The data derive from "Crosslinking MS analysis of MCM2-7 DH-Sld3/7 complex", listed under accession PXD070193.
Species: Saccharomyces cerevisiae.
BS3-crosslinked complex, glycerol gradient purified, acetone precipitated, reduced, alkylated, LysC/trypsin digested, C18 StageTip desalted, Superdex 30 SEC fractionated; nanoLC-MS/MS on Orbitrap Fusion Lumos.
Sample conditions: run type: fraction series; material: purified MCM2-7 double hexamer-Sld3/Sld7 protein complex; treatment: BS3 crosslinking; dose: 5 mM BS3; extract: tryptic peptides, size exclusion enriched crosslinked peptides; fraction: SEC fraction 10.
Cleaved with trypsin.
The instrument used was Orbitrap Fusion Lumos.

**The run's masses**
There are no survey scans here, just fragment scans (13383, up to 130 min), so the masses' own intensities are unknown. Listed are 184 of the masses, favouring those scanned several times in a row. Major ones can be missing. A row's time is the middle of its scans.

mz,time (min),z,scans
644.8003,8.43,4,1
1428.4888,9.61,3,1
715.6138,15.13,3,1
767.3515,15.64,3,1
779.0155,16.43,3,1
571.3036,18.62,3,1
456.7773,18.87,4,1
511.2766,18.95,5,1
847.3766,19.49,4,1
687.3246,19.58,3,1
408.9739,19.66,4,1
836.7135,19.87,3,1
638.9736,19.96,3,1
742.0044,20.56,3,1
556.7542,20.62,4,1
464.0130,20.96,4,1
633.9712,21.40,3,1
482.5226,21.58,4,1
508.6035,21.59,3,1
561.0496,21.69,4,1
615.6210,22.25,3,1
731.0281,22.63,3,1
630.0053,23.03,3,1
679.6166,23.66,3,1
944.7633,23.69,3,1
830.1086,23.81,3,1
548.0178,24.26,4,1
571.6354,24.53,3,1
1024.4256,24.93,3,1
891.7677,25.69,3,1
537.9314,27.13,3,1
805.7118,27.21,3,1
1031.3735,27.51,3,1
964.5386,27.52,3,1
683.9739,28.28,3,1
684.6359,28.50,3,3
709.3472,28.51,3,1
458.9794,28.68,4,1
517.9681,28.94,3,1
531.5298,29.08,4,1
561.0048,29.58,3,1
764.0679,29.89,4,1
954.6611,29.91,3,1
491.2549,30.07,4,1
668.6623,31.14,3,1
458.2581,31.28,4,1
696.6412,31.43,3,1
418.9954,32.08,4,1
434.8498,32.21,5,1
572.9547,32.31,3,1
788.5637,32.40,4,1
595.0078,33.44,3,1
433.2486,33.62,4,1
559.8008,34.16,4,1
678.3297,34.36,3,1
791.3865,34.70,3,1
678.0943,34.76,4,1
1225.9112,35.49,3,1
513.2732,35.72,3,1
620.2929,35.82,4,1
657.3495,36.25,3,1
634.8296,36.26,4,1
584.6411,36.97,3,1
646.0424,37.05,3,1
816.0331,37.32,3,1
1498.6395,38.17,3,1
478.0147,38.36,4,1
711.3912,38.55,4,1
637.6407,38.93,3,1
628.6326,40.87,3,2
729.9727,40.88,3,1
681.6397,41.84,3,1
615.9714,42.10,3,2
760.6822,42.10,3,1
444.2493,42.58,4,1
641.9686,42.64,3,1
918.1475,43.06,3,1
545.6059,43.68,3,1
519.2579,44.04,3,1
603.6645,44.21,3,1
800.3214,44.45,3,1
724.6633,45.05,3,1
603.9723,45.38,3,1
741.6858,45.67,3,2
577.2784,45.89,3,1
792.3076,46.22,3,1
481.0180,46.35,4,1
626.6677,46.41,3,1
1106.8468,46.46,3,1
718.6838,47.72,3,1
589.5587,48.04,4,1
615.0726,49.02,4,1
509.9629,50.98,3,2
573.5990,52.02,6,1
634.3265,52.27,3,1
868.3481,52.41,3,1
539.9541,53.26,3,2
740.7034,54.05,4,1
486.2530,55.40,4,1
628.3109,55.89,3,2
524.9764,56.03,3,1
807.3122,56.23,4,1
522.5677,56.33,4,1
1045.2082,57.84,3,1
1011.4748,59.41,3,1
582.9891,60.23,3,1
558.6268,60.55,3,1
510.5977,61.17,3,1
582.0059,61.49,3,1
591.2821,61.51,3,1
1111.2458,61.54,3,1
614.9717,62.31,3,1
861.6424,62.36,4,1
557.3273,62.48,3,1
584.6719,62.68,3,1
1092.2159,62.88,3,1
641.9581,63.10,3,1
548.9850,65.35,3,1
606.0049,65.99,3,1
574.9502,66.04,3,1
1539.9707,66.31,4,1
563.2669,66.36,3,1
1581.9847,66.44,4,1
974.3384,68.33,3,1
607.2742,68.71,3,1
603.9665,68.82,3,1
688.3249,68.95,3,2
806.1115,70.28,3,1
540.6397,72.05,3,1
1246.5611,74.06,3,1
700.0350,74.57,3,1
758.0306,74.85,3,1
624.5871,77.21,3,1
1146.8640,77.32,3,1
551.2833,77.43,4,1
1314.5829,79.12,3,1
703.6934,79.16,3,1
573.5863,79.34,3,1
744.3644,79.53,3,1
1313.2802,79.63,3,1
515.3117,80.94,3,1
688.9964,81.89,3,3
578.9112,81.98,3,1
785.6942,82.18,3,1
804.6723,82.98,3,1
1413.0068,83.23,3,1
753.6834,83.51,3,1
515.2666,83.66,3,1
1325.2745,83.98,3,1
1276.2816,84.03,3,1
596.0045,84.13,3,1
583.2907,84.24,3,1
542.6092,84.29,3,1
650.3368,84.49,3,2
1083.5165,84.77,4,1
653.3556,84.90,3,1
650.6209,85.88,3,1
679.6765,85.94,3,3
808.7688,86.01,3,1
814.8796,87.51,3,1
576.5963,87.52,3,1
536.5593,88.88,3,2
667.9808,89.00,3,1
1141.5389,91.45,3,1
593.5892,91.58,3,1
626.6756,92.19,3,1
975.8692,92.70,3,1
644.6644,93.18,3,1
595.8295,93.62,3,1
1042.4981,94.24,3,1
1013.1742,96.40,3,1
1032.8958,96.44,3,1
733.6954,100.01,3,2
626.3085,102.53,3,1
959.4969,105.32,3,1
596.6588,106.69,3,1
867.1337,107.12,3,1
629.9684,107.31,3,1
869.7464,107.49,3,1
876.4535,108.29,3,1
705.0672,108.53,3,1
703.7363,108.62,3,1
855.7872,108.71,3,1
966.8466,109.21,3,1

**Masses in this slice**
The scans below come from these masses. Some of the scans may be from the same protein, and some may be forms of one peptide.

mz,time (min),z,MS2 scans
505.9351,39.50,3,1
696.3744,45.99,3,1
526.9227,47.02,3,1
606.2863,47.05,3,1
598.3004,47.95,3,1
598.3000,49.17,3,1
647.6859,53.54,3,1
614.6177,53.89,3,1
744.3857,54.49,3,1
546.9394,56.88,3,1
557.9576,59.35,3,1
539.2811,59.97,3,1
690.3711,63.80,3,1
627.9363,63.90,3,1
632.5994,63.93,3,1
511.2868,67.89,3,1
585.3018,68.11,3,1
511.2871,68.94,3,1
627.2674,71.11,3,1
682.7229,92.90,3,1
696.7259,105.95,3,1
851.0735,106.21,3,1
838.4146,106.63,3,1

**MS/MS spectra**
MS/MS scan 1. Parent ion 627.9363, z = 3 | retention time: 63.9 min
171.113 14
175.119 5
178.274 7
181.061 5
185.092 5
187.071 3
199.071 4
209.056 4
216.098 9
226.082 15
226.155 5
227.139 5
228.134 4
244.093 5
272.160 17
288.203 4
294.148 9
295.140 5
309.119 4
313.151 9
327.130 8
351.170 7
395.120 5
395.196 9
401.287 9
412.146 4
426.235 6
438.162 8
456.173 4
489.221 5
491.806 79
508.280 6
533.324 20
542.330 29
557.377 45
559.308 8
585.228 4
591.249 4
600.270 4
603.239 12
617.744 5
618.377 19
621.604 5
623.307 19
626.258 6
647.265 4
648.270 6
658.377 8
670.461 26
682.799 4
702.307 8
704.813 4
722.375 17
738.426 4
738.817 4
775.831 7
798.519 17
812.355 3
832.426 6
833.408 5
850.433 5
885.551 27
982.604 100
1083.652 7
Call: unidentified

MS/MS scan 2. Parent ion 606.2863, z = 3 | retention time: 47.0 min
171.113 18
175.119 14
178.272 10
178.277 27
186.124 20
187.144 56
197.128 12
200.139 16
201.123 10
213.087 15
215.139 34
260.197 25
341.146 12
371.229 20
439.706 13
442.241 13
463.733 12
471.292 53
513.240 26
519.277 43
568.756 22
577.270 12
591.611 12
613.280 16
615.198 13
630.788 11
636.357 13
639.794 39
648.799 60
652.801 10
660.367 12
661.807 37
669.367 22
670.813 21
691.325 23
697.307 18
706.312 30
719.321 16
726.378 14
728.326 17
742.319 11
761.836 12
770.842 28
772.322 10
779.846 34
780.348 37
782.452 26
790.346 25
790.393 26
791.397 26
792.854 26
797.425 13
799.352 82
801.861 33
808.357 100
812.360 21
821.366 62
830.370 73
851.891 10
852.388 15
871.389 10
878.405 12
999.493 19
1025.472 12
Call: ITFDAAEFTHRDELK and an aluminium ion in place of three protons (+23.958 Da), position not fixed by the fragments - 0.90
Protein: Mitochondrial morphogenesis protein SLD7 (SLD7, Q08457)
Interpreted peaks:
mz,ion
187.14,a2
197.13,b2-H2O
215.14,b2
260.20,y2
371.23,y3-H2O
660.37,y5
661.81,y11-H2O^2
670.81,y11^2
719.32,y12-H2O^2
728.33,y12^2
792.85,y13-H2O^2
797.43,y6
801.86,y13^2
852.39,y14^2

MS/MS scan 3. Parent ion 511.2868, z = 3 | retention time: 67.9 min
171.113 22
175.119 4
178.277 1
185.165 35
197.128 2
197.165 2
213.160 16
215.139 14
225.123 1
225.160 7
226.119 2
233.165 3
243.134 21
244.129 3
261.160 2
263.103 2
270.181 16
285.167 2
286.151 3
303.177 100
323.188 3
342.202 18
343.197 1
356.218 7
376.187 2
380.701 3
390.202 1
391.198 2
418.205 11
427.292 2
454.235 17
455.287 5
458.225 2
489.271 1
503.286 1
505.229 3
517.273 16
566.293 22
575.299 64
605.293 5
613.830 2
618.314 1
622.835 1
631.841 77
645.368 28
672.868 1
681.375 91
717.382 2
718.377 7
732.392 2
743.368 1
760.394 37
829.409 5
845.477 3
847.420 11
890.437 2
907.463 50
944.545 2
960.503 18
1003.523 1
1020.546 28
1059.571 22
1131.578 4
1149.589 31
Call: GIVIELFDKVDQR - 0.99
Protein: Mitochondrial morphogenesis protein SLD7 (SLD7, Q08457)
Interpreted peaks:
mz,ion
171.11,b2
175.12,y1
185.17,int(IV-CO)
213.16,int(IV)
215.14,int(IE-CO)
225.12,int(IE-H2O)
233.17,int(LF-CO)
243.13,int(IE)
244.13,int(DK)
261.16,int(LF)
263.10,int(FD)
270.18,b3
285.17,y2-H2O
286.15,y2-NH3
303.18,y2
323.19,y5^2
342.20,int(VIE)
343.20,int(DKV)
356.22,int(IEL)
376.19,int(LFD)
380.70,y6^2
390.20,int(ELF)
391.20,int(FDK)
418.21,y3
454.24,y7^2
455.29,int(IVIE)
458.23,int(DKVD)
503.29,int(IELF)
505.23,int(ELFD)
517.27,y4
566.29,y9-H2O^2
575.30,y9^2
622.84,y10-H2O^2
631.84,y10^2
645.37,y5
672.87,y11-NH3^2
681.38,y11^2
743.37,y6-NH3
760.39,y6
890.44,y7-NH3
907.46,y7
1003.52,y8-NH3
1020.55,y8
1131.58,y9-H2O
1149.59,y9

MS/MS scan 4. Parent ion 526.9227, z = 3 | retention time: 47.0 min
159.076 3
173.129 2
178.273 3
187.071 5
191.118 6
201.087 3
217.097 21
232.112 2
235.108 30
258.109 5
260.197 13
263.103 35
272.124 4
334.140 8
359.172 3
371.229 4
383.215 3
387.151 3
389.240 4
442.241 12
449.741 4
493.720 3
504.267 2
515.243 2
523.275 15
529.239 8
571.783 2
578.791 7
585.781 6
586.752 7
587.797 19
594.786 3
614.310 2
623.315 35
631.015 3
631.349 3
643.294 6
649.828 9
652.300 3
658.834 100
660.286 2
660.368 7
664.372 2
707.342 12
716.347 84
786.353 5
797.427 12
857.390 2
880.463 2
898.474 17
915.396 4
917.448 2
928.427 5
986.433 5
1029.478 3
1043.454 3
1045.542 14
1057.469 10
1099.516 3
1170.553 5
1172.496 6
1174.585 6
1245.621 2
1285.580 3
Against scan 2, the neutral mass is about 238.09 Da lighter. Recurring here: that scan's y2, y5 and y6.
Call: FDAAEFTHRDELK - 0.99
Protein: Mitochondrial morphogenesis protein SLD7 (SLD7, Q08457)
Interpreted peaks:
mz,ion
159.08,int(DA-CO)
187.07,int(DA)
201.09,int(AE)
235.11,a2
258.11,int(DAA)
260.20,y2
263.10,b2
272.12,int(AAE)
334.14,b3
371.23,y3-H2O
387.15,int(DAAE)
389.24,y3
449.74,y7^2
504.27,y4
523.28,y8^2
578.79,y9-H2O^2
587.80,y9^2
614.31,y10-H2O^2
623.32,y10^2
649.83,y11-H2O^2
658.83,y11^2
660.29,b11^2
660.37,y5
707.34,y12-H2O^2
716.35,y12^2
797.43,y6
880.46,y7-H2O
898.47,y7
1045.54,y8
1174.59,y9
1245.62,y10

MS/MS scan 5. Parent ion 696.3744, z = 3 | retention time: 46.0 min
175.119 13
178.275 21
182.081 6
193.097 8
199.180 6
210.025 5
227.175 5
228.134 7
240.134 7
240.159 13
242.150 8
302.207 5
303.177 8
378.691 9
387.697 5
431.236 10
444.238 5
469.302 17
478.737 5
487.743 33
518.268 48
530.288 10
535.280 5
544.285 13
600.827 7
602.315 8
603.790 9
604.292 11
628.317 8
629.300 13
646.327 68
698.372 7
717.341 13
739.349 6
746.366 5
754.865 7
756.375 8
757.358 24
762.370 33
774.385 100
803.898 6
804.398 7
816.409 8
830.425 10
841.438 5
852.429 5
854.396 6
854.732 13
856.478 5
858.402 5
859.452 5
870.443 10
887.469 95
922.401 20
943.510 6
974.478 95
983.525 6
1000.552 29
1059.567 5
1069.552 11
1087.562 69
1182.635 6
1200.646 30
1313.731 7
Call: ASVSKEGSIDIIIQQSQQR - 0.99
Protein: Mitochondrial morphogenesis protein SLD7 (SLD7, Q08457)
Interpreted peaks:
mz,ion
175.12,y1
199.18,int(II-CO)
227.18,int(II)
228.13,b5-H2O^2
240.13,b3-H2O
242.15,int(IQ)
303.18,y2
378.69,y6-H2O^2
387.70,y6^2
431.24,y3
444.24,y7^2
478.74,b10-H2O^2
487.74,b10^2
518.27,y4
535.28,b11-H2O^2
544.29,b11^2
600.83,b12^2
602.32,b6
628.32,y5-H2O
629.30,y5-NH3
646.33,y5
746.37,b8
756.38,y6-H2O
757.36,y6-NH3
774.39,y6
841.44,b9-H2O
859.45,b9
870.44,y7-NH3
887.47,y7
974.48,b10
983.53,y8-NH3
1000.55,y8
1059.57,a11
1069.55,b11-H2O
1087.56,b11
1182.64,b12-H2O
1200.65,b12
1313.73,b13

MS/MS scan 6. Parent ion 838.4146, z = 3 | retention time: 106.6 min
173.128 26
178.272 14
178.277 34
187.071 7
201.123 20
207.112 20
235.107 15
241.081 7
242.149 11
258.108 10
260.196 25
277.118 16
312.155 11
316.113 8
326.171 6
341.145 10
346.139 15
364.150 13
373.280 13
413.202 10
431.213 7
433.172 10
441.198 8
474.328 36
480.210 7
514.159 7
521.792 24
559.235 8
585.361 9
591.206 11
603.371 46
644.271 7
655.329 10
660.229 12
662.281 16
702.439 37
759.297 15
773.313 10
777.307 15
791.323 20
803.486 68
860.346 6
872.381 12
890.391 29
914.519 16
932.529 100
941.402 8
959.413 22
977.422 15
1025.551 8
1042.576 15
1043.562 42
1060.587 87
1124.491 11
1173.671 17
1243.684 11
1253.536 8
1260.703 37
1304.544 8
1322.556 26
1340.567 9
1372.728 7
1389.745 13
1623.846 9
Call: ISMGSGEEVSFESLQETVETLLK - 0.99
Protein: Mitochondrial morphogenesis protein SLD7 (SLD7, Q08457)
Interpreted peaks:
mz,ion
173.13,a2
187.07,int(GE)
201.12,b2
207.11,int(SF-CO)
235.11,int(SF)
242.15,int(LQ)
258.11,int(QE)
260.20,y2
277.12,int(FE)
316.11,int(GEE)
346.14,int(SFE-H2O)
364.15,int(SFE)
373.28,y3
431.21,int(TVET)
474.33,y4
521.79,y9-H2O^2
585.36,y5-H2O
603.37,y5
644.27,b7-H2O
662.28,b7
702.44,y6
773.31,b8-H2O
791.32,b8
803.49,y7
872.38,b9-H2O
890.39,b9
914.52,y8-H2O
932.53,y8
959.41,b10-H2O
977.42,b10
1042.58,y9-H2O
1043.56,y9-NH3
1060.59,y9
1124.49,b11
1173.67,y10
1243.68,y11-NH3
1253.54,b12
1260.70,y11
1322.56,b13-H2O
1340.57,b13
1372.73,y12-NH3
1389.75,y12
1623.85,y14

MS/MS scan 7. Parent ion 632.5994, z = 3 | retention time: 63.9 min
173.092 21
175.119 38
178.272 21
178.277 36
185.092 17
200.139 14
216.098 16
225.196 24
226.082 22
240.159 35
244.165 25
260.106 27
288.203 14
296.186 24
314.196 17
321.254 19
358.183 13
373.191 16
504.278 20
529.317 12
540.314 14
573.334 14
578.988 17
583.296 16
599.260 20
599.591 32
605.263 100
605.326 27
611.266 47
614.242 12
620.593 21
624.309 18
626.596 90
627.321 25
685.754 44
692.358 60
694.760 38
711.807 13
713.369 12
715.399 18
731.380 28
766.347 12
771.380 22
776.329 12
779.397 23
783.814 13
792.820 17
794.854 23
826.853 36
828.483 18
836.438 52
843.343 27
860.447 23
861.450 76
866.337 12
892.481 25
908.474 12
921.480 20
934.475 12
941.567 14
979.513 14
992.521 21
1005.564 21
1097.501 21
Call: ENTELNC(cam)FQVDLTM(ox)K with a calcium ion in place of two protons (+37.947 Da) (unlocalised) - 0.30
Protein: Mitochondrial morphogenesis protein SLD7 (SLD7, Q08457), if the peptide is right
Interpreted peaks:
mz,ion
216.10,a2
226.08,b2-H2O
611.27,p-CH4SO^3
626.60,p-H2O^3
711.81,y11^2
776.33,y12^2
794.85,y13-CH4SO^2
826.85,y13^2
843.34,b7-H2O

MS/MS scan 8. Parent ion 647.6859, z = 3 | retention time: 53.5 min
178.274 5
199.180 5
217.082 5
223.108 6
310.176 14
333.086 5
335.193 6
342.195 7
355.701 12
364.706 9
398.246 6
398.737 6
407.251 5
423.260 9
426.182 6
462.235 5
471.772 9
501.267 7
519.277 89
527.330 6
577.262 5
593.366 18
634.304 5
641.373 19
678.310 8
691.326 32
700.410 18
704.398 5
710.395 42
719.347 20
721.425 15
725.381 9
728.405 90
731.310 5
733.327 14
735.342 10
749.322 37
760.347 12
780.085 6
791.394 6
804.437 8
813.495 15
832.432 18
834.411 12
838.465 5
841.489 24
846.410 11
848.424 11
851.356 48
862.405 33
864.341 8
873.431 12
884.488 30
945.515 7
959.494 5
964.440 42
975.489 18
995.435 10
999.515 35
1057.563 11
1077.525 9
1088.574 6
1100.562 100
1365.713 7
Call: LRGISNSITDYQK(ac)LYK - 0.90
Protein: Mitochondrial morphogenesis protein SLD7 (SLD7, Q08457)
Interpreted peaks:
mz,ion
217.08,int(TD)
310.18,y2
355.70,b7-H2O^2
364.71,b7^2
423.26,y3
462.24,int(YQK(ac))
471.77,b9^2
527.33,b5
577.26,int(DYQK(ac))
593.37,y4
641.37,b6
700.41,a7
704.40,y5-NH3
710.40,b7-H2O
721.43,y5
728.41,b7
813.50,a8
841.49,b8
884.49,y6
999.52,y7
1057.56,b10
1100.56,y8

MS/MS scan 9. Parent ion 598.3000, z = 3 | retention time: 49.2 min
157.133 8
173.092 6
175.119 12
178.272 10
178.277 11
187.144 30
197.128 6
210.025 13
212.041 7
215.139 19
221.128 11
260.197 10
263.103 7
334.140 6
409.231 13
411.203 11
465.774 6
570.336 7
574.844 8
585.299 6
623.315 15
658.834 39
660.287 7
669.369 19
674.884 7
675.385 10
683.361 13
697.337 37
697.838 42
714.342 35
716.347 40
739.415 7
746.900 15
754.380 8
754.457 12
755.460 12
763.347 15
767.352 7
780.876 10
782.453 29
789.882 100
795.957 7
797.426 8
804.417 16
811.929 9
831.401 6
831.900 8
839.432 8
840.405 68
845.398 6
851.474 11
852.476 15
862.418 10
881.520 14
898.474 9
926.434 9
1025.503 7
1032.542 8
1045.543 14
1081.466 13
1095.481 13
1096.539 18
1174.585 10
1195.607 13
Relative to scan 2, the neutral mass is about 23.96 Da lighter. Shared peaks include that scan's b2, y2 and y6. Shifted by that mass, divided by the ion's charge: scan 2's y11^2 to 658.83, y12^2 to 716.35, y13^2 to 789.88, y14^2 to 840.41.
Call: ITFDAAEFTHRDELK - 0.99
Protein: Mitochondrial morphogenesis protein SLD7 (SLD7, Q08457)
Interpreted peaks:
mz,ion
187.14,a2
197.13,b2-H2O
215.14,b2
260.20,y2
263.10,int(FD)
334.14,int(FDA)
623.32,y10^2
658.83,y11^2
716.35,y12^2
767.35,b13^2
780.88,y13-H2O^2
789.88,y13^2
797.43,y6
831.40,y14-H2O^2
831.90,y14-H2O^2 13C
840.41,y14^2
898.47,y7
1045.54,y8
1174.59,y9

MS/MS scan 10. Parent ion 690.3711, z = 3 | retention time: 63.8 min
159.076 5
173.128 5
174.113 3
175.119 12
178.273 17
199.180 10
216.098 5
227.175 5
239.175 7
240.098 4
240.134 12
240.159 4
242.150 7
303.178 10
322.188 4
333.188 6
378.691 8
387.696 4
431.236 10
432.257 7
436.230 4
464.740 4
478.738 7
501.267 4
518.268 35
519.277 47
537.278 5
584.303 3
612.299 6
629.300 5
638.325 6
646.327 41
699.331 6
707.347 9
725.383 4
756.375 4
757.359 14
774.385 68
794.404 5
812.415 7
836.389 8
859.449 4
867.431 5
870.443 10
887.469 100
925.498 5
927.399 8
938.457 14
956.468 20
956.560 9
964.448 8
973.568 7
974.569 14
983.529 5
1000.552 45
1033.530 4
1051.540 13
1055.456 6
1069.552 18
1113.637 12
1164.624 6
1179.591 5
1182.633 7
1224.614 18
Compared with scan 5, the neutral mass is about 18.01 Da lighter. The peaks in common include that scan's y2, y3, y4, y5, y6, y6^2, y7 and y8. Shifted by that mass, divided by the ion's charge: scan 5's b10 to 956.47, b10^2 to 478.74, b11 to 1069.55, b12 to 1182.63.
Call: ASVSKEGSID(-h2o)IIIQQSQQR - 0.65; else ASVS(-h2o)KEGSIDIIIQQSQQR - 0.05; else ASVSKE(-h2o)GSIDIIIQQSQQR - 0.05; else ASVSKEGS(-h2o)IDIIIQQSQQR - 0.05
Localization is not certain.
Protein: Mitochondrial morphogenesis protein SLD7 (SLD7, Q08457)
Interpreted peaks (first sequence):
mz,ion
159.08,b2
175.12,y1
199.18,int(II-CO)
216.10,int(QS)
227.18,int(II)
240.13,b3-H2O
242.15,int(IQ)
303.18,y2
378.69,y6-H2O^2
387.70,y6^2
431.24,y3
478.74,b10^2
518.27,y4
584.30,b6-H2O
629.30,y5-NH3
646.33,y5
756.38,y6-H2O
757.36,y6-NH3
774.39,y6
859.45,b9
870.44,y7-NH3
887.47,y7
938.46,b10-H2O
956.47,b10
983.53,y8-NH3
1000.55,y8
1051.54,b11-H2O
1069.55,b11
1113.64,y9
1164.62,b12-H2O
1182.63,b12

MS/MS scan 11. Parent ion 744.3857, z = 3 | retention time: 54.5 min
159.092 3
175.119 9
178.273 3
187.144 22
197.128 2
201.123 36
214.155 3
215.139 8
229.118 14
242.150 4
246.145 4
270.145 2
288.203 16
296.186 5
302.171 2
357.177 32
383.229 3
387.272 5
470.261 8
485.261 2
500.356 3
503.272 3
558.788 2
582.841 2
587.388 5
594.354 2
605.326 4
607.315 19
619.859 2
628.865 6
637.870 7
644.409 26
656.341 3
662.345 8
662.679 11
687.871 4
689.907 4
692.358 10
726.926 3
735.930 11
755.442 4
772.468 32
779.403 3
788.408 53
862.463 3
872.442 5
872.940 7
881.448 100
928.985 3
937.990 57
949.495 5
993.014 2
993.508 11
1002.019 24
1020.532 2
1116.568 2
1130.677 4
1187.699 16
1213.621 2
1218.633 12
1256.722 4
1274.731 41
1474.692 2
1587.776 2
Call: DIQLWSNRPTASK(ac)STSELR - 0.90
Protein: Mitochondrial morphogenesis protein SLD7 (SLD7, Q08457)
Interpreted peaks:
mz,ion
159.09,immonium W
175.12,y1
201.12,a2
214.16,int(IQ-CO)
229.12,b2
242.15,int(IQ)
270.15,int(PTA)
288.20,y2
357.18,b3
470.26,b4
605.33,y5
656.34,b5
687.87,y12^2
692.36,y6
779.40,y14-H2O^2
788.41,y14^2
862.46,y7
872.44,y15-H2O^2
872.94,y15-NH3^2
881.45,y15^2
928.99,y16-H2O^2
937.99,y16^2
949.50,y8
993.01,y17-H2O^2
993.51,y17-NH3^2
1002.02,y17^2
1020.53,y9
1218.63,y11

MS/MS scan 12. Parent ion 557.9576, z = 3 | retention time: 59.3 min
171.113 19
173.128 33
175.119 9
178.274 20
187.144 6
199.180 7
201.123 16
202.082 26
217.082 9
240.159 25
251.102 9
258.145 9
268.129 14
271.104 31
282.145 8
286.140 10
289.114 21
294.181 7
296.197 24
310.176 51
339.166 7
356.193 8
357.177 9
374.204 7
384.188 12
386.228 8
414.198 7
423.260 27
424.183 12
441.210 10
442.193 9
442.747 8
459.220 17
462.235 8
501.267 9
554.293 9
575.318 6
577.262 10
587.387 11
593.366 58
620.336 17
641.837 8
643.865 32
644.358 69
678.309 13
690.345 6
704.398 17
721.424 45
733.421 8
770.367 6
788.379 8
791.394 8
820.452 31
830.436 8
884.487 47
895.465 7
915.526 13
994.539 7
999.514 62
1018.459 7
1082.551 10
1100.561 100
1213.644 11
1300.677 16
Relative to scan 8, the neutral mass is about 269.18 Da lighter. The peaks in common include that scan's y2, y3, y4, y5, y6, y7 and y8. Moved by the same mass: scan 8's b5 to 258.15 (b3 here), b7 to 459.22 (b5 here), b10 to 788.38 (b8 here).
Call: GISNSITDYQK(ac)LYK - 0.90
Protein: Mitochondrial morphogenesis protein SLD7 (SLD7, Q08457)
Interpreted peaks:
mz,ion
171.11,b2
173.13,int(IS-CO)
201.12,int(IS)
202.08,int(SN)
217.08,int(TD)
258.15,b3
271.10,int(SNS-H2O)
289.11,int(SNS)
310.18,y2
423.26,y3
441.21,b5-H2O
442.19,b5-NH3
442.75,y6^2
459.22,b5
462.24,int(YQK(ac))
554.29,b6-H2O
575.32,int(YQK(ac)L)
577.26,int(DYQK(ac))
593.37,y4
641.84,y10-H2O^2
704.40,y5-NH3
721.42,y5
770.37,b8-H2O
788.38,b8
884.49,y6
999.51,y7
1082.55,y8-H2O
1100.56,y8
1213.64,y9
1300.68,y10

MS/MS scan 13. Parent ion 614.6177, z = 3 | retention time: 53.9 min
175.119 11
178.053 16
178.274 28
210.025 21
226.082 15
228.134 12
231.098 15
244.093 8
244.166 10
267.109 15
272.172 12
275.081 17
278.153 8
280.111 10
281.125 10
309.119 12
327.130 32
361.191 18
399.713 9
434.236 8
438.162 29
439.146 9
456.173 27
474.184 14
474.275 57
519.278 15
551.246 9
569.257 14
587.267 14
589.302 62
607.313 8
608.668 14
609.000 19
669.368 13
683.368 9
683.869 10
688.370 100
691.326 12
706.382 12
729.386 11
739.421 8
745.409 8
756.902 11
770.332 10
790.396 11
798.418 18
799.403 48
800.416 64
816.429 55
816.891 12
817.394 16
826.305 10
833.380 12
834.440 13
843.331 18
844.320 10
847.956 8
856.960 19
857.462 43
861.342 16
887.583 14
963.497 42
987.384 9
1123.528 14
Call: ENTELNC(cam)FQVDLTMK - 0.99
Protein: Mitochondrial morphogenesis protein SLD7 (SLD7, Q08457)
Interpreted peaks:
mz,ion
226.08,b2-H2O
228.13,int(LN)
231.10,int(TE)
244.09,b2
275.08,int(NC(cam))
278.15,y2
327.13,b3-H2O
361.19,y3-H2O
456.17,b4-H2O
474.18,b4
474.28,y4-H2O
569.26,b5-H2O
587.27,b5
589.30,y5-H2O
607.31,y5
688.37,y6-H2O
706.38,y6
816.43,y7-H2O
834.44,y7
843.33,b7-H2O
844.32,b7-NH3
861.34,b7
963.50,y8-H2O
1123.53,y9-H2O

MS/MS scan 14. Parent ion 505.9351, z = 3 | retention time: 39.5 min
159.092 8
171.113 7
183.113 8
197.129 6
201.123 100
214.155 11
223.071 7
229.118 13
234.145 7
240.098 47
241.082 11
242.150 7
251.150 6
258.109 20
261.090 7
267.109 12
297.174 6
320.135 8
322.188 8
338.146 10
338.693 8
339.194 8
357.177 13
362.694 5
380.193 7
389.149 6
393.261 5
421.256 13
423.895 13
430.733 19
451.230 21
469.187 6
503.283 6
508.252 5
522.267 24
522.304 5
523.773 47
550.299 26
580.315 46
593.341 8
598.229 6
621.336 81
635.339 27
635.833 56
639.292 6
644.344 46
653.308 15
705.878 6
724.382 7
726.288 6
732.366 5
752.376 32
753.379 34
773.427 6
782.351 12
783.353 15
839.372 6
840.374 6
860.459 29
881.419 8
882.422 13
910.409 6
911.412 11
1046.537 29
Compared with scan 11, the neutral mass is about 715.35 Da lighter. Shared peaks include that scan's b2 and b3. Shifted by that mass, divided by the ion's charge: that scan's y8 to 234.15 (y2 here), y11 to 503.28 (y5 here), y14^2 to 430.73 (y8^2 here), y15^2 to 523.77 (y9^2 here), y16^2 to 580.32 (y10^2 here).
Call: DIQLWSNRPTASK - 0.99
Protein: Mitochondrial morphogenesis protein SLD7 (SLD7, Q08457)
Interpreted peaks:
mz,ion
159.09,immonium W
201.12,a2
214.16,int(IQ-CO)
229.12,b2
234.15,y2
242.15,int(IQ)
357.18,b3
430.73,y8^2
503.28,y5
523.77,y9^2
580.32,y10^2
635.34,y11-H2O^2
635.83,y11-NH3^2
644.34,y11^2
773.43,y7
860.46,y8
1046.54,y9

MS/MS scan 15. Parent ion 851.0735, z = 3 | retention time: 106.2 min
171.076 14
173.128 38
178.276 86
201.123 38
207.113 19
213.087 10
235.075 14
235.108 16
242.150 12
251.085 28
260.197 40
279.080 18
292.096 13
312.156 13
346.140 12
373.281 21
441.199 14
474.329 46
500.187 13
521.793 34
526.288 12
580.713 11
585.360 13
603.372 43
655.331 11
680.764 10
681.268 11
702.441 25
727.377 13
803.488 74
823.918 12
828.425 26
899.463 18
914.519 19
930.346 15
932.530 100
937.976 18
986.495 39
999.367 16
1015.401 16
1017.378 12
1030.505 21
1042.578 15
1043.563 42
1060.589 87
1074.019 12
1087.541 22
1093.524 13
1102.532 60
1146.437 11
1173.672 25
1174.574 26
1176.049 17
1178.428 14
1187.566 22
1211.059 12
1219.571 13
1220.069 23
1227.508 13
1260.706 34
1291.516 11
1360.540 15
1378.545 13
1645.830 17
Against scan 6, this peptide measures about 37.98 Da heavier. The peaks in common include scan 6's y4, y5, y6, y7, y8, y9, y10 and y11. Shifted by that mass: scan 6's b12 to 1291.52, b13 to 1378.55.
Call: ISM(ox)GSGEEVSFESLQETVETLLK + a sodium ion in place of a proton (+21.982 Da) (site open) - 0.90
Protein: Mitochondrial morphogenesis protein SLD7 (SLD7, Q08457)
Interpreted peaks:
mz,ion
173.13,a2
201.12,b2
207.11,int(SF-CO)
235.08,int(SM(ox))
235.11,int(SF)
242.15,int(LQ)
260.20,y2
292.10,int(SM(ox)G)
373.28,y3
474.33,y4
521.79,y9-H2O^2
585.36,y5-H2O
603.37,y5
702.44,y6
803.49,y7
914.52,y8-H2O
932.53,y8
1030.51,y18^2
1042.58,y9-H2O
1043.56,y9-NH3
1060.59,y9
1074.02,y19^2
1093.52,y20-H2O^2
1102.53,y20^2
1173.67,y10
1176.05,y21^2
1187.57,y22-CH4SO^2
1211.06,y22-NH3^2
1219.57,y22^2
1220.07,y22^2 13C
1227.51,b12-CH4SO
1260.71,y11
1291.52,b12
1360.54,b13-H2O
1378.55,b13
1645.83,y14

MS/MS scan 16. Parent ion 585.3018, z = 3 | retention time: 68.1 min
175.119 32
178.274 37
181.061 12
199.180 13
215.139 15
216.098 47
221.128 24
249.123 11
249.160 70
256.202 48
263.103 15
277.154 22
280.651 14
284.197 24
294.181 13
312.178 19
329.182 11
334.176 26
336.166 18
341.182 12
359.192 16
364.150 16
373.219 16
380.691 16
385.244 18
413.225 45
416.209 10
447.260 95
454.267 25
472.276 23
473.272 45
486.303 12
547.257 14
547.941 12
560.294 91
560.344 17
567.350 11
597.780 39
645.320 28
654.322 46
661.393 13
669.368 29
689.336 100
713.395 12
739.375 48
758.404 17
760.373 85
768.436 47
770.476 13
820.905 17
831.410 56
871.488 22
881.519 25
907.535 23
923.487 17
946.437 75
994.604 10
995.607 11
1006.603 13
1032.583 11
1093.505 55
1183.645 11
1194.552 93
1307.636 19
Call: LYK(ac)ITFDAAEFTHR - 0.90
Protein: Mitochondrial morphogenesis protein SLD7 (SLD7, Q08457)
Interpreted peaks:
mz,ion
175.12,y1
215.14,int(IT)
221.13,int(TF-CO)
249.12,int(TF)
249.16,a2
256.20,int(K(ac)I-CO)
263.10,int(FD)
277.15,b2
280.65,y4^2
284.20,int(K(ac)I)
312.18,y2
334.18,int(YK(ac))
336.17,y5-H2O^2
364.15,int(TFD)
380.69,y6^2
385.24,int(K(ac)IT)
413.23,y3
416.21,y7^2
447.26,b3
547.26,y9^2
560.29,y4
560.34,b4
597.78,y10^2
645.32,y11-H2O^2
654.32,y11^2
661.39,b5
689.34,y5
739.38,y12^2
760.37,y6
820.91,y13^2
831.41,y7
923.49,b7
946.44,y8
1093.51,y9
1194.55,y10
1307.64,y11

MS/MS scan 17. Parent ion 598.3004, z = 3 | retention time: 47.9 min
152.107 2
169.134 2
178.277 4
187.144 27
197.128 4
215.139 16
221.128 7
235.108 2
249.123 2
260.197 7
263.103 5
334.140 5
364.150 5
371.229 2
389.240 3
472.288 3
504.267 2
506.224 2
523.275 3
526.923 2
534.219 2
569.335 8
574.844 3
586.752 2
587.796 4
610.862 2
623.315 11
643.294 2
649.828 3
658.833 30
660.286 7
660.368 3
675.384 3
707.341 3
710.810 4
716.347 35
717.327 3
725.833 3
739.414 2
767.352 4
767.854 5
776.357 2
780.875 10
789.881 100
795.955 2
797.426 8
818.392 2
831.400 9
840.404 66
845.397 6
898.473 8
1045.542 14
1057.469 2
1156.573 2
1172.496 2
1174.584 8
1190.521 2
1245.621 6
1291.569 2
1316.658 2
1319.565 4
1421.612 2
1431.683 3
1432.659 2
Same precursor as scan 9. Recurring here: scan 9's y7, y8, y9, y10^2, y11^2, y12^2, y13^2 and y14^2.
Call: ITFDAAEFTHRDELK - 0.99
Protein: Mitochondrial morphogenesis protein SLD7 (SLD7, Q08457)
Interpreted peaks:
mz,ion
187.14,a2
197.13,b2-H2O
215.14,b2
221.13,int(TF-CO)
235.11,int(FD-CO)
249.12,int(TF)
260.20,y2
263.10,int(FD)
334.14,int(FDA)
364.15,int(TFD)
371.23,y3-H2O
389.24,y3
504.27,y4
523.28,y8^2
526.92,y13^3
587.80,y9^2
623.32,y10^2
649.83,y11-H2O^2
658.83,y11^2
660.37,y5
707.34,y12-H2O^2
716.35,y12^2
767.35,b13^2
767.85,b13^2 13C
780.88,y13-H2O^2
789.88,y13^2
797.43,y6
831.40,y14-H2O^2
840.40,y14^2
898.47,y7
1045.54,y8
1156.57,y9-H2O
1174.58,y9
1245.62,y10
1316.66,y11
1431.68,y12

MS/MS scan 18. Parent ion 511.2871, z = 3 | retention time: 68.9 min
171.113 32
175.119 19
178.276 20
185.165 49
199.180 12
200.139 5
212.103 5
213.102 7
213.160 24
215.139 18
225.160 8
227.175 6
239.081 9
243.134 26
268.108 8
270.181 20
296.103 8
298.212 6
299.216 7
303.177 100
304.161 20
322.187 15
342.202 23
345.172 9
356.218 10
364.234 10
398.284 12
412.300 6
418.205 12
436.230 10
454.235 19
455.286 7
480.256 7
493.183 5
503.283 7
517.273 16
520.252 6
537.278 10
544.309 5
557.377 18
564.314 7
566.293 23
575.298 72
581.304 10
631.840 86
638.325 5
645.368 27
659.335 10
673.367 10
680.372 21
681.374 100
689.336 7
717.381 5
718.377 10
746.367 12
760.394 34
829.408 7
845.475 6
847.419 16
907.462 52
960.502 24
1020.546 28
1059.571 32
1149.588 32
The same precursor as scan 3. Recurring here: scan 3's y6, y7, y7^2, y8, y9, y9^2, y10^2 and y11^2.
Call: GIVIELFDKVDQR - 0.99
Protein: Mitochondrial morphogenesis protein SLD7 (SLD7, Q08457)
Interpreted peaks:
mz,ion
171.11,b2
175.12,y1
185.17,int(IV-CO)
213.16,int(IV)
215.14,int(IE-CO)
243.13,int(IE)
270.18,b3
303.18,y2
342.20,int(VIE)
356.22,int(IEL)
418.21,y3
454.24,y7^2
455.29,int(IVIE)
503.28,int(IELF)
517.27,y4
566.29,y9-H2O^2
575.30,y9^2
631.84,y10^2
645.37,y5
681.37,y11^2
760.39,y6
907.46,y7
1020.55,y8
1149.59,y9

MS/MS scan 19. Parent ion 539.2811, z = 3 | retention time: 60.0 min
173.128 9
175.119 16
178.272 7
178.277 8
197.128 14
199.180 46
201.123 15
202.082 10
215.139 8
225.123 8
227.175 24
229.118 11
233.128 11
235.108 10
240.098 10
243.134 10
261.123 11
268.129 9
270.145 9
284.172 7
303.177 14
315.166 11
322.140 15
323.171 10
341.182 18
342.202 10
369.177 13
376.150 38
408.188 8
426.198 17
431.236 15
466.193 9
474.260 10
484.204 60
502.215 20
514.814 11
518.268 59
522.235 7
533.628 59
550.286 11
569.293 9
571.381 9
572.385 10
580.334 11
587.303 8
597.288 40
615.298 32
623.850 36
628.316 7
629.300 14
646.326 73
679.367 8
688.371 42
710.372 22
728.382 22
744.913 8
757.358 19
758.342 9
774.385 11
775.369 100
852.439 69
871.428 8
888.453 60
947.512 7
Relative to scan 5, this peptide measures about 471.28 Da lighter. The peaks in common include scan 5's y1, y2, y3, y4 and y5.
Call: EGSIDIIIQ(deam)QSQQR - 0.99
Protein: Mitochondrial morphogenesis protein SLD7 (SLD7, Q08457)
Interpreted peaks:
mz,ion
173.13,int(SI-CO)
175.12,y1
199.18,int(II-CO)
201.12,int(SI)
215.14,int(IQ(deam)-CO)
227.18,int(II)
229.12,int(ID)
243.13,int(IQ(deam))
303.18,y2
342.20,int(IDI)
369.18,b4-H2O
431.24,y3
484.20,b5-H2O
502.22,b5
518.27,y4
587.30,a6
597.29,b6-H2O
615.30,b6
628.32,y5-H2O
629.30,y5-NH3
646.33,y5
710.37,b7-H2O
728.38,b7
757.36,y6-H2O
758.34,y6-NH3
775.37,y6
871.43,y7-NH3
888.45,y7

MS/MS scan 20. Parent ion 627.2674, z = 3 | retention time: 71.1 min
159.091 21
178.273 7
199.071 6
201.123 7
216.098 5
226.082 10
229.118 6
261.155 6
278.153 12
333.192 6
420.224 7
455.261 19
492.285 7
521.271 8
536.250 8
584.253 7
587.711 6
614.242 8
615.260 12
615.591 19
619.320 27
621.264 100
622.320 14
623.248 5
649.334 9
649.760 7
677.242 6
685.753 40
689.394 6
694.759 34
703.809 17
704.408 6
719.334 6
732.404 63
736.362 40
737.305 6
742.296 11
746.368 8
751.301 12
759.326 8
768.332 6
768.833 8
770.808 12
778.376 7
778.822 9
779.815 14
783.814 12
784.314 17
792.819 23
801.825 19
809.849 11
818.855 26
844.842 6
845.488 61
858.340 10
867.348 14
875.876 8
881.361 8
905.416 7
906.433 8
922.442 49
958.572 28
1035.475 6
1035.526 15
Call: ENTELNC(cam)FQVDLTMK and a calcium ion in place of two protons (+37.947 Da), position not fixed by the fragments - 0.40
Protein: Mitochondrial morphogenesis protein SLD7 (SLD7, Q08457), if the peptide is right
Interpreted peaks:
mz,ion
216.10,a2
226.08,b2-H2O
278.15,y2
492.29,y4
584.25,y14^3
621.26,p-H2O^3
759.33,y12-H2O^2
768.33,y12^2
768.83,y12^2 13C
809.85,y13-H2O^2
818.86,y13^2
875.88,y14^2

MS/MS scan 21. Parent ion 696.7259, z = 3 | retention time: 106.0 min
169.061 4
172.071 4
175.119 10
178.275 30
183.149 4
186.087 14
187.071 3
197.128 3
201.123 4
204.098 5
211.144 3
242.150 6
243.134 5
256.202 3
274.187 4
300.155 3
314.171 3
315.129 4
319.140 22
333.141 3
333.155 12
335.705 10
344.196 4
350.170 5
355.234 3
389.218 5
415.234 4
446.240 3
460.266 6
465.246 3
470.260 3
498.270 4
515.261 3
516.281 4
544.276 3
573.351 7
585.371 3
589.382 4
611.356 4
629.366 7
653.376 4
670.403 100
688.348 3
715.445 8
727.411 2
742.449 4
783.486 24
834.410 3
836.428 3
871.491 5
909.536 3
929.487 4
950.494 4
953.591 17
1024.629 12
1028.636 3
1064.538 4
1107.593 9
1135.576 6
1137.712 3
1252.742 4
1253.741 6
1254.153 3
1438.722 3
Call: GQFIQYVDLAK(ac)LPLWVR - 0.90
Protein: Mitochondrial morphogenesis protein SLD7 (SLD7, Q08457)
Interpreted peaks:
mz,ion
169.06,b2-NH3
175.12,y1
183.15,int(LP-CO)
186.09,b2
211.14,int(LP)
242.15,int(IQ)
274.19,y2
300.16,int(DLA)
333.16,b3
335.71,y5^2
355.23,int(LAK(ac))
389.22,int(QFI)
446.24,b4
460.27,y3
470.26,int(DLAK(ac))
573.35,y4
653.38,y5-NH3
670.40,y5
783.49,y6
836.43,b7
953.59,y7
1024.63,y8
1064.54,b9
1135.58,b10
1137.71,y9
1252.74,y10
1253.74,y10 13C

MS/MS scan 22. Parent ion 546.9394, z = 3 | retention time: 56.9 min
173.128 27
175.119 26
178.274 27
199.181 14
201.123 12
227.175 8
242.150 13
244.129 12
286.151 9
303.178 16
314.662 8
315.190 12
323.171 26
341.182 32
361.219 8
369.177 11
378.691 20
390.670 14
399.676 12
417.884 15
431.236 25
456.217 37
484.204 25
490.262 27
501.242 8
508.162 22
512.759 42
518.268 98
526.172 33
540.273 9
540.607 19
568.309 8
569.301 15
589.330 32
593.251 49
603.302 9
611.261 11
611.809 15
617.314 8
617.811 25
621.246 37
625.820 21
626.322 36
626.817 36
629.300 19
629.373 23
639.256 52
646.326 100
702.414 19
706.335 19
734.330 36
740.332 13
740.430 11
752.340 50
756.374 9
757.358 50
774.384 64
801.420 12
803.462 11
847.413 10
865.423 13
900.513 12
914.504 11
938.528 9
Compared with scan 19, this peptide measures about 22.97 Da heavier. Recurring here: that scan's y1, y2, y3, y4 and y5.
Call: EGSIDIIIQQSQQR + an aluminium ion in place of three protons (+23.958 Da) (site open) - 0.90
Protein: Mitochondrial morphogenesis protein SLD7 (SLD7, Q08457)
Interpreted peaks:
mz,ion
173.13,int(SI-CO)
175.12,y1
199.18,int(II-CO)
201.12,int(SI)
227.18,int(II)
242.15,int(IQ)
286.15,y2-NH3
303.18,y2
314.66,y5-H2O^2
369.18,b4-H2O
378.69,y6-H2O^2
431.24,y3
501.24,y4-NH3
508.16,b5-H2O
518.27,y4
526.17,b5
611.26,a6
617.81,y10-H2O^2
621.25,b6-H2O
626.82,y10^2
629.30,y5-NH3
639.26,b6
646.33,y5
734.33,b7-H2O
752.34,b7
756.37,y6-H2O
757.36,y6-NH3
774.38,y6
847.41,b8-H2O
865.42,b8

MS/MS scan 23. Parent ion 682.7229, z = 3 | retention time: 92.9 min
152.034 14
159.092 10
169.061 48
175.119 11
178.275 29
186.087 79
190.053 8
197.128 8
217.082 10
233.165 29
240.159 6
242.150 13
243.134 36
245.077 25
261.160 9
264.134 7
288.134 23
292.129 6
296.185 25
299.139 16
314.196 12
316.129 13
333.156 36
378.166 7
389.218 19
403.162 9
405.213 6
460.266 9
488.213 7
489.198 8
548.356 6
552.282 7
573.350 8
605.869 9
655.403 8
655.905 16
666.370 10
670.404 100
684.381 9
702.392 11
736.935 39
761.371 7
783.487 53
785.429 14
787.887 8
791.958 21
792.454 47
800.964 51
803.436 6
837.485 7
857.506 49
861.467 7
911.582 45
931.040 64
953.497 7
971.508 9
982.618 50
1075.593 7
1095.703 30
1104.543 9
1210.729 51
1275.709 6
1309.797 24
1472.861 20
Against scan 21, the neutral mass is about 42.01 Da lighter. Shared peaks include scan 21's b2, b3, y1, y3, y4, y5 and y6. Moved by the same mass: scan 21's y7 to 911.58, y8 to 982.62, y9 to 1095.70, y10 to 1210.73.
Call: GQFIQYVDLAKLPLWVR - 0.99
Protein: Mitochondrial morphogenesis protein SLD7 (SLD7, Q08457)
Interpreted peaks:
mz,ion
159.09,immonium W
169.06,b2-NH3
175.12,y1
186.09,b2
233.17,int(FI-CO)
242.15,int(IQ)
261.16,int(FI)
264.13,int(QY-CO)
292.13,int(QY)
316.13,b3-NH3
333.16,b3
378.17,int(YVD)
389.22,int(QFI)
405.21,int(IQY)
460.27,y3
548.36,y9^2
552.28,int(FIQY)
573.35,y4
605.87,y10^2
655.40,y11^2
670.40,y5
736.94,y12^2
783.49,y6
791.96,y13-H2O^2
792.45,y13-NH3^2
800.96,y13^2
857.51,y14^2
911.58,y7
931.04,y15^2
982.62,y8
1095.70,y9
1210.73,y10
1309.80,y11
1472.86,y12

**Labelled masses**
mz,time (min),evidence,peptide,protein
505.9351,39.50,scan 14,DIQLWSNRPTASK,SLD7
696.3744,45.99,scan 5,ASVSKEGSIDIIIQQSQQR,SLD7
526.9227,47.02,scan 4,FDAAEFTHRDELK,SLD7
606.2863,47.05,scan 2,ITFDAAEFTHRDELK with an aluminium ion in place of three protons (+23.958 Da) (unlocalised),SLD7
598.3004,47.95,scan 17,ITFDAAEFTHRDELK,SLD7
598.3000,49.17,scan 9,ITFDAAEFTHRDELK,SLD7
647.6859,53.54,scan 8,LRGISNSITDYQK(ac)LYK,SLD7
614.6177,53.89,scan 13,ENTELNC(cam)FQVDLTMK,SLD7
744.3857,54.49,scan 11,DIQLWSNRPTASK(ac)STSELR,SLD7
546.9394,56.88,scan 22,EGSIDIIIQQSQQR + an aluminium ion in place of three protons (+23.958 Da) (site open),SLD7
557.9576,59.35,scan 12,GISNSITDYQK(ac)LYK,SLD7
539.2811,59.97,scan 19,EGSIDIIIQ(deam)QSQQR,SLD7
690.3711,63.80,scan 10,ASVSKEGSID(-h2o)IIIQQSQQR (site uncertain),SLD7
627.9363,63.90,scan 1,unknown,-
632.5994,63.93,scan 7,ENTELNC(cam)FQVDLTM(ox)K with a calcium ion in place of two protons (+37.947 Da); the site is not settled (only a guess),"SLD7, if the peptide is right"
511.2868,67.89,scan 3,GIVIELFDKVDQR,SLD7
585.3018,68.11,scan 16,LYK(ac)ITFDAAEFTHR,SLD7
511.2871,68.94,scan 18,GIVIELFDKVDQR,SLD7
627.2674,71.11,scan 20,ENTELNC(cam)FQVDLTMK + a calcium ion in place of two protons (+37.947 Da) (site open) (only a guess),"SLD7, if the peptide is right"
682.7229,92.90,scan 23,GQFIQYVDLAKLPLWVR,SLD7
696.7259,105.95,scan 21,GQFIQYVDLAK(ac)LPLWVR,SLD7
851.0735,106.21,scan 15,"ISM(ox)GSGEEVSFESLQETVETLLK plus a sodium ion in place of a proton (+21.982 Da), site not determined",SLD7
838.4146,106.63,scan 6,ISMGSGEEVSFESLQETVETLLK,SLD7

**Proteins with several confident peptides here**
- Scans 2, 3, 4, 5, 6, 8, 9, 10, 11, 12, 13, 14, 15, 16, 17, 18, 19, 21, 22 and 23: 13 peptides of Mitochondrial morphogenesis protein SLD7 (SLD7, Q08457). These scans cover residues 23-58, 88-100, 112-126, 145-163, 198-228 and 230-252 of its 257 residues. Scans 7 and 20 may belong here too.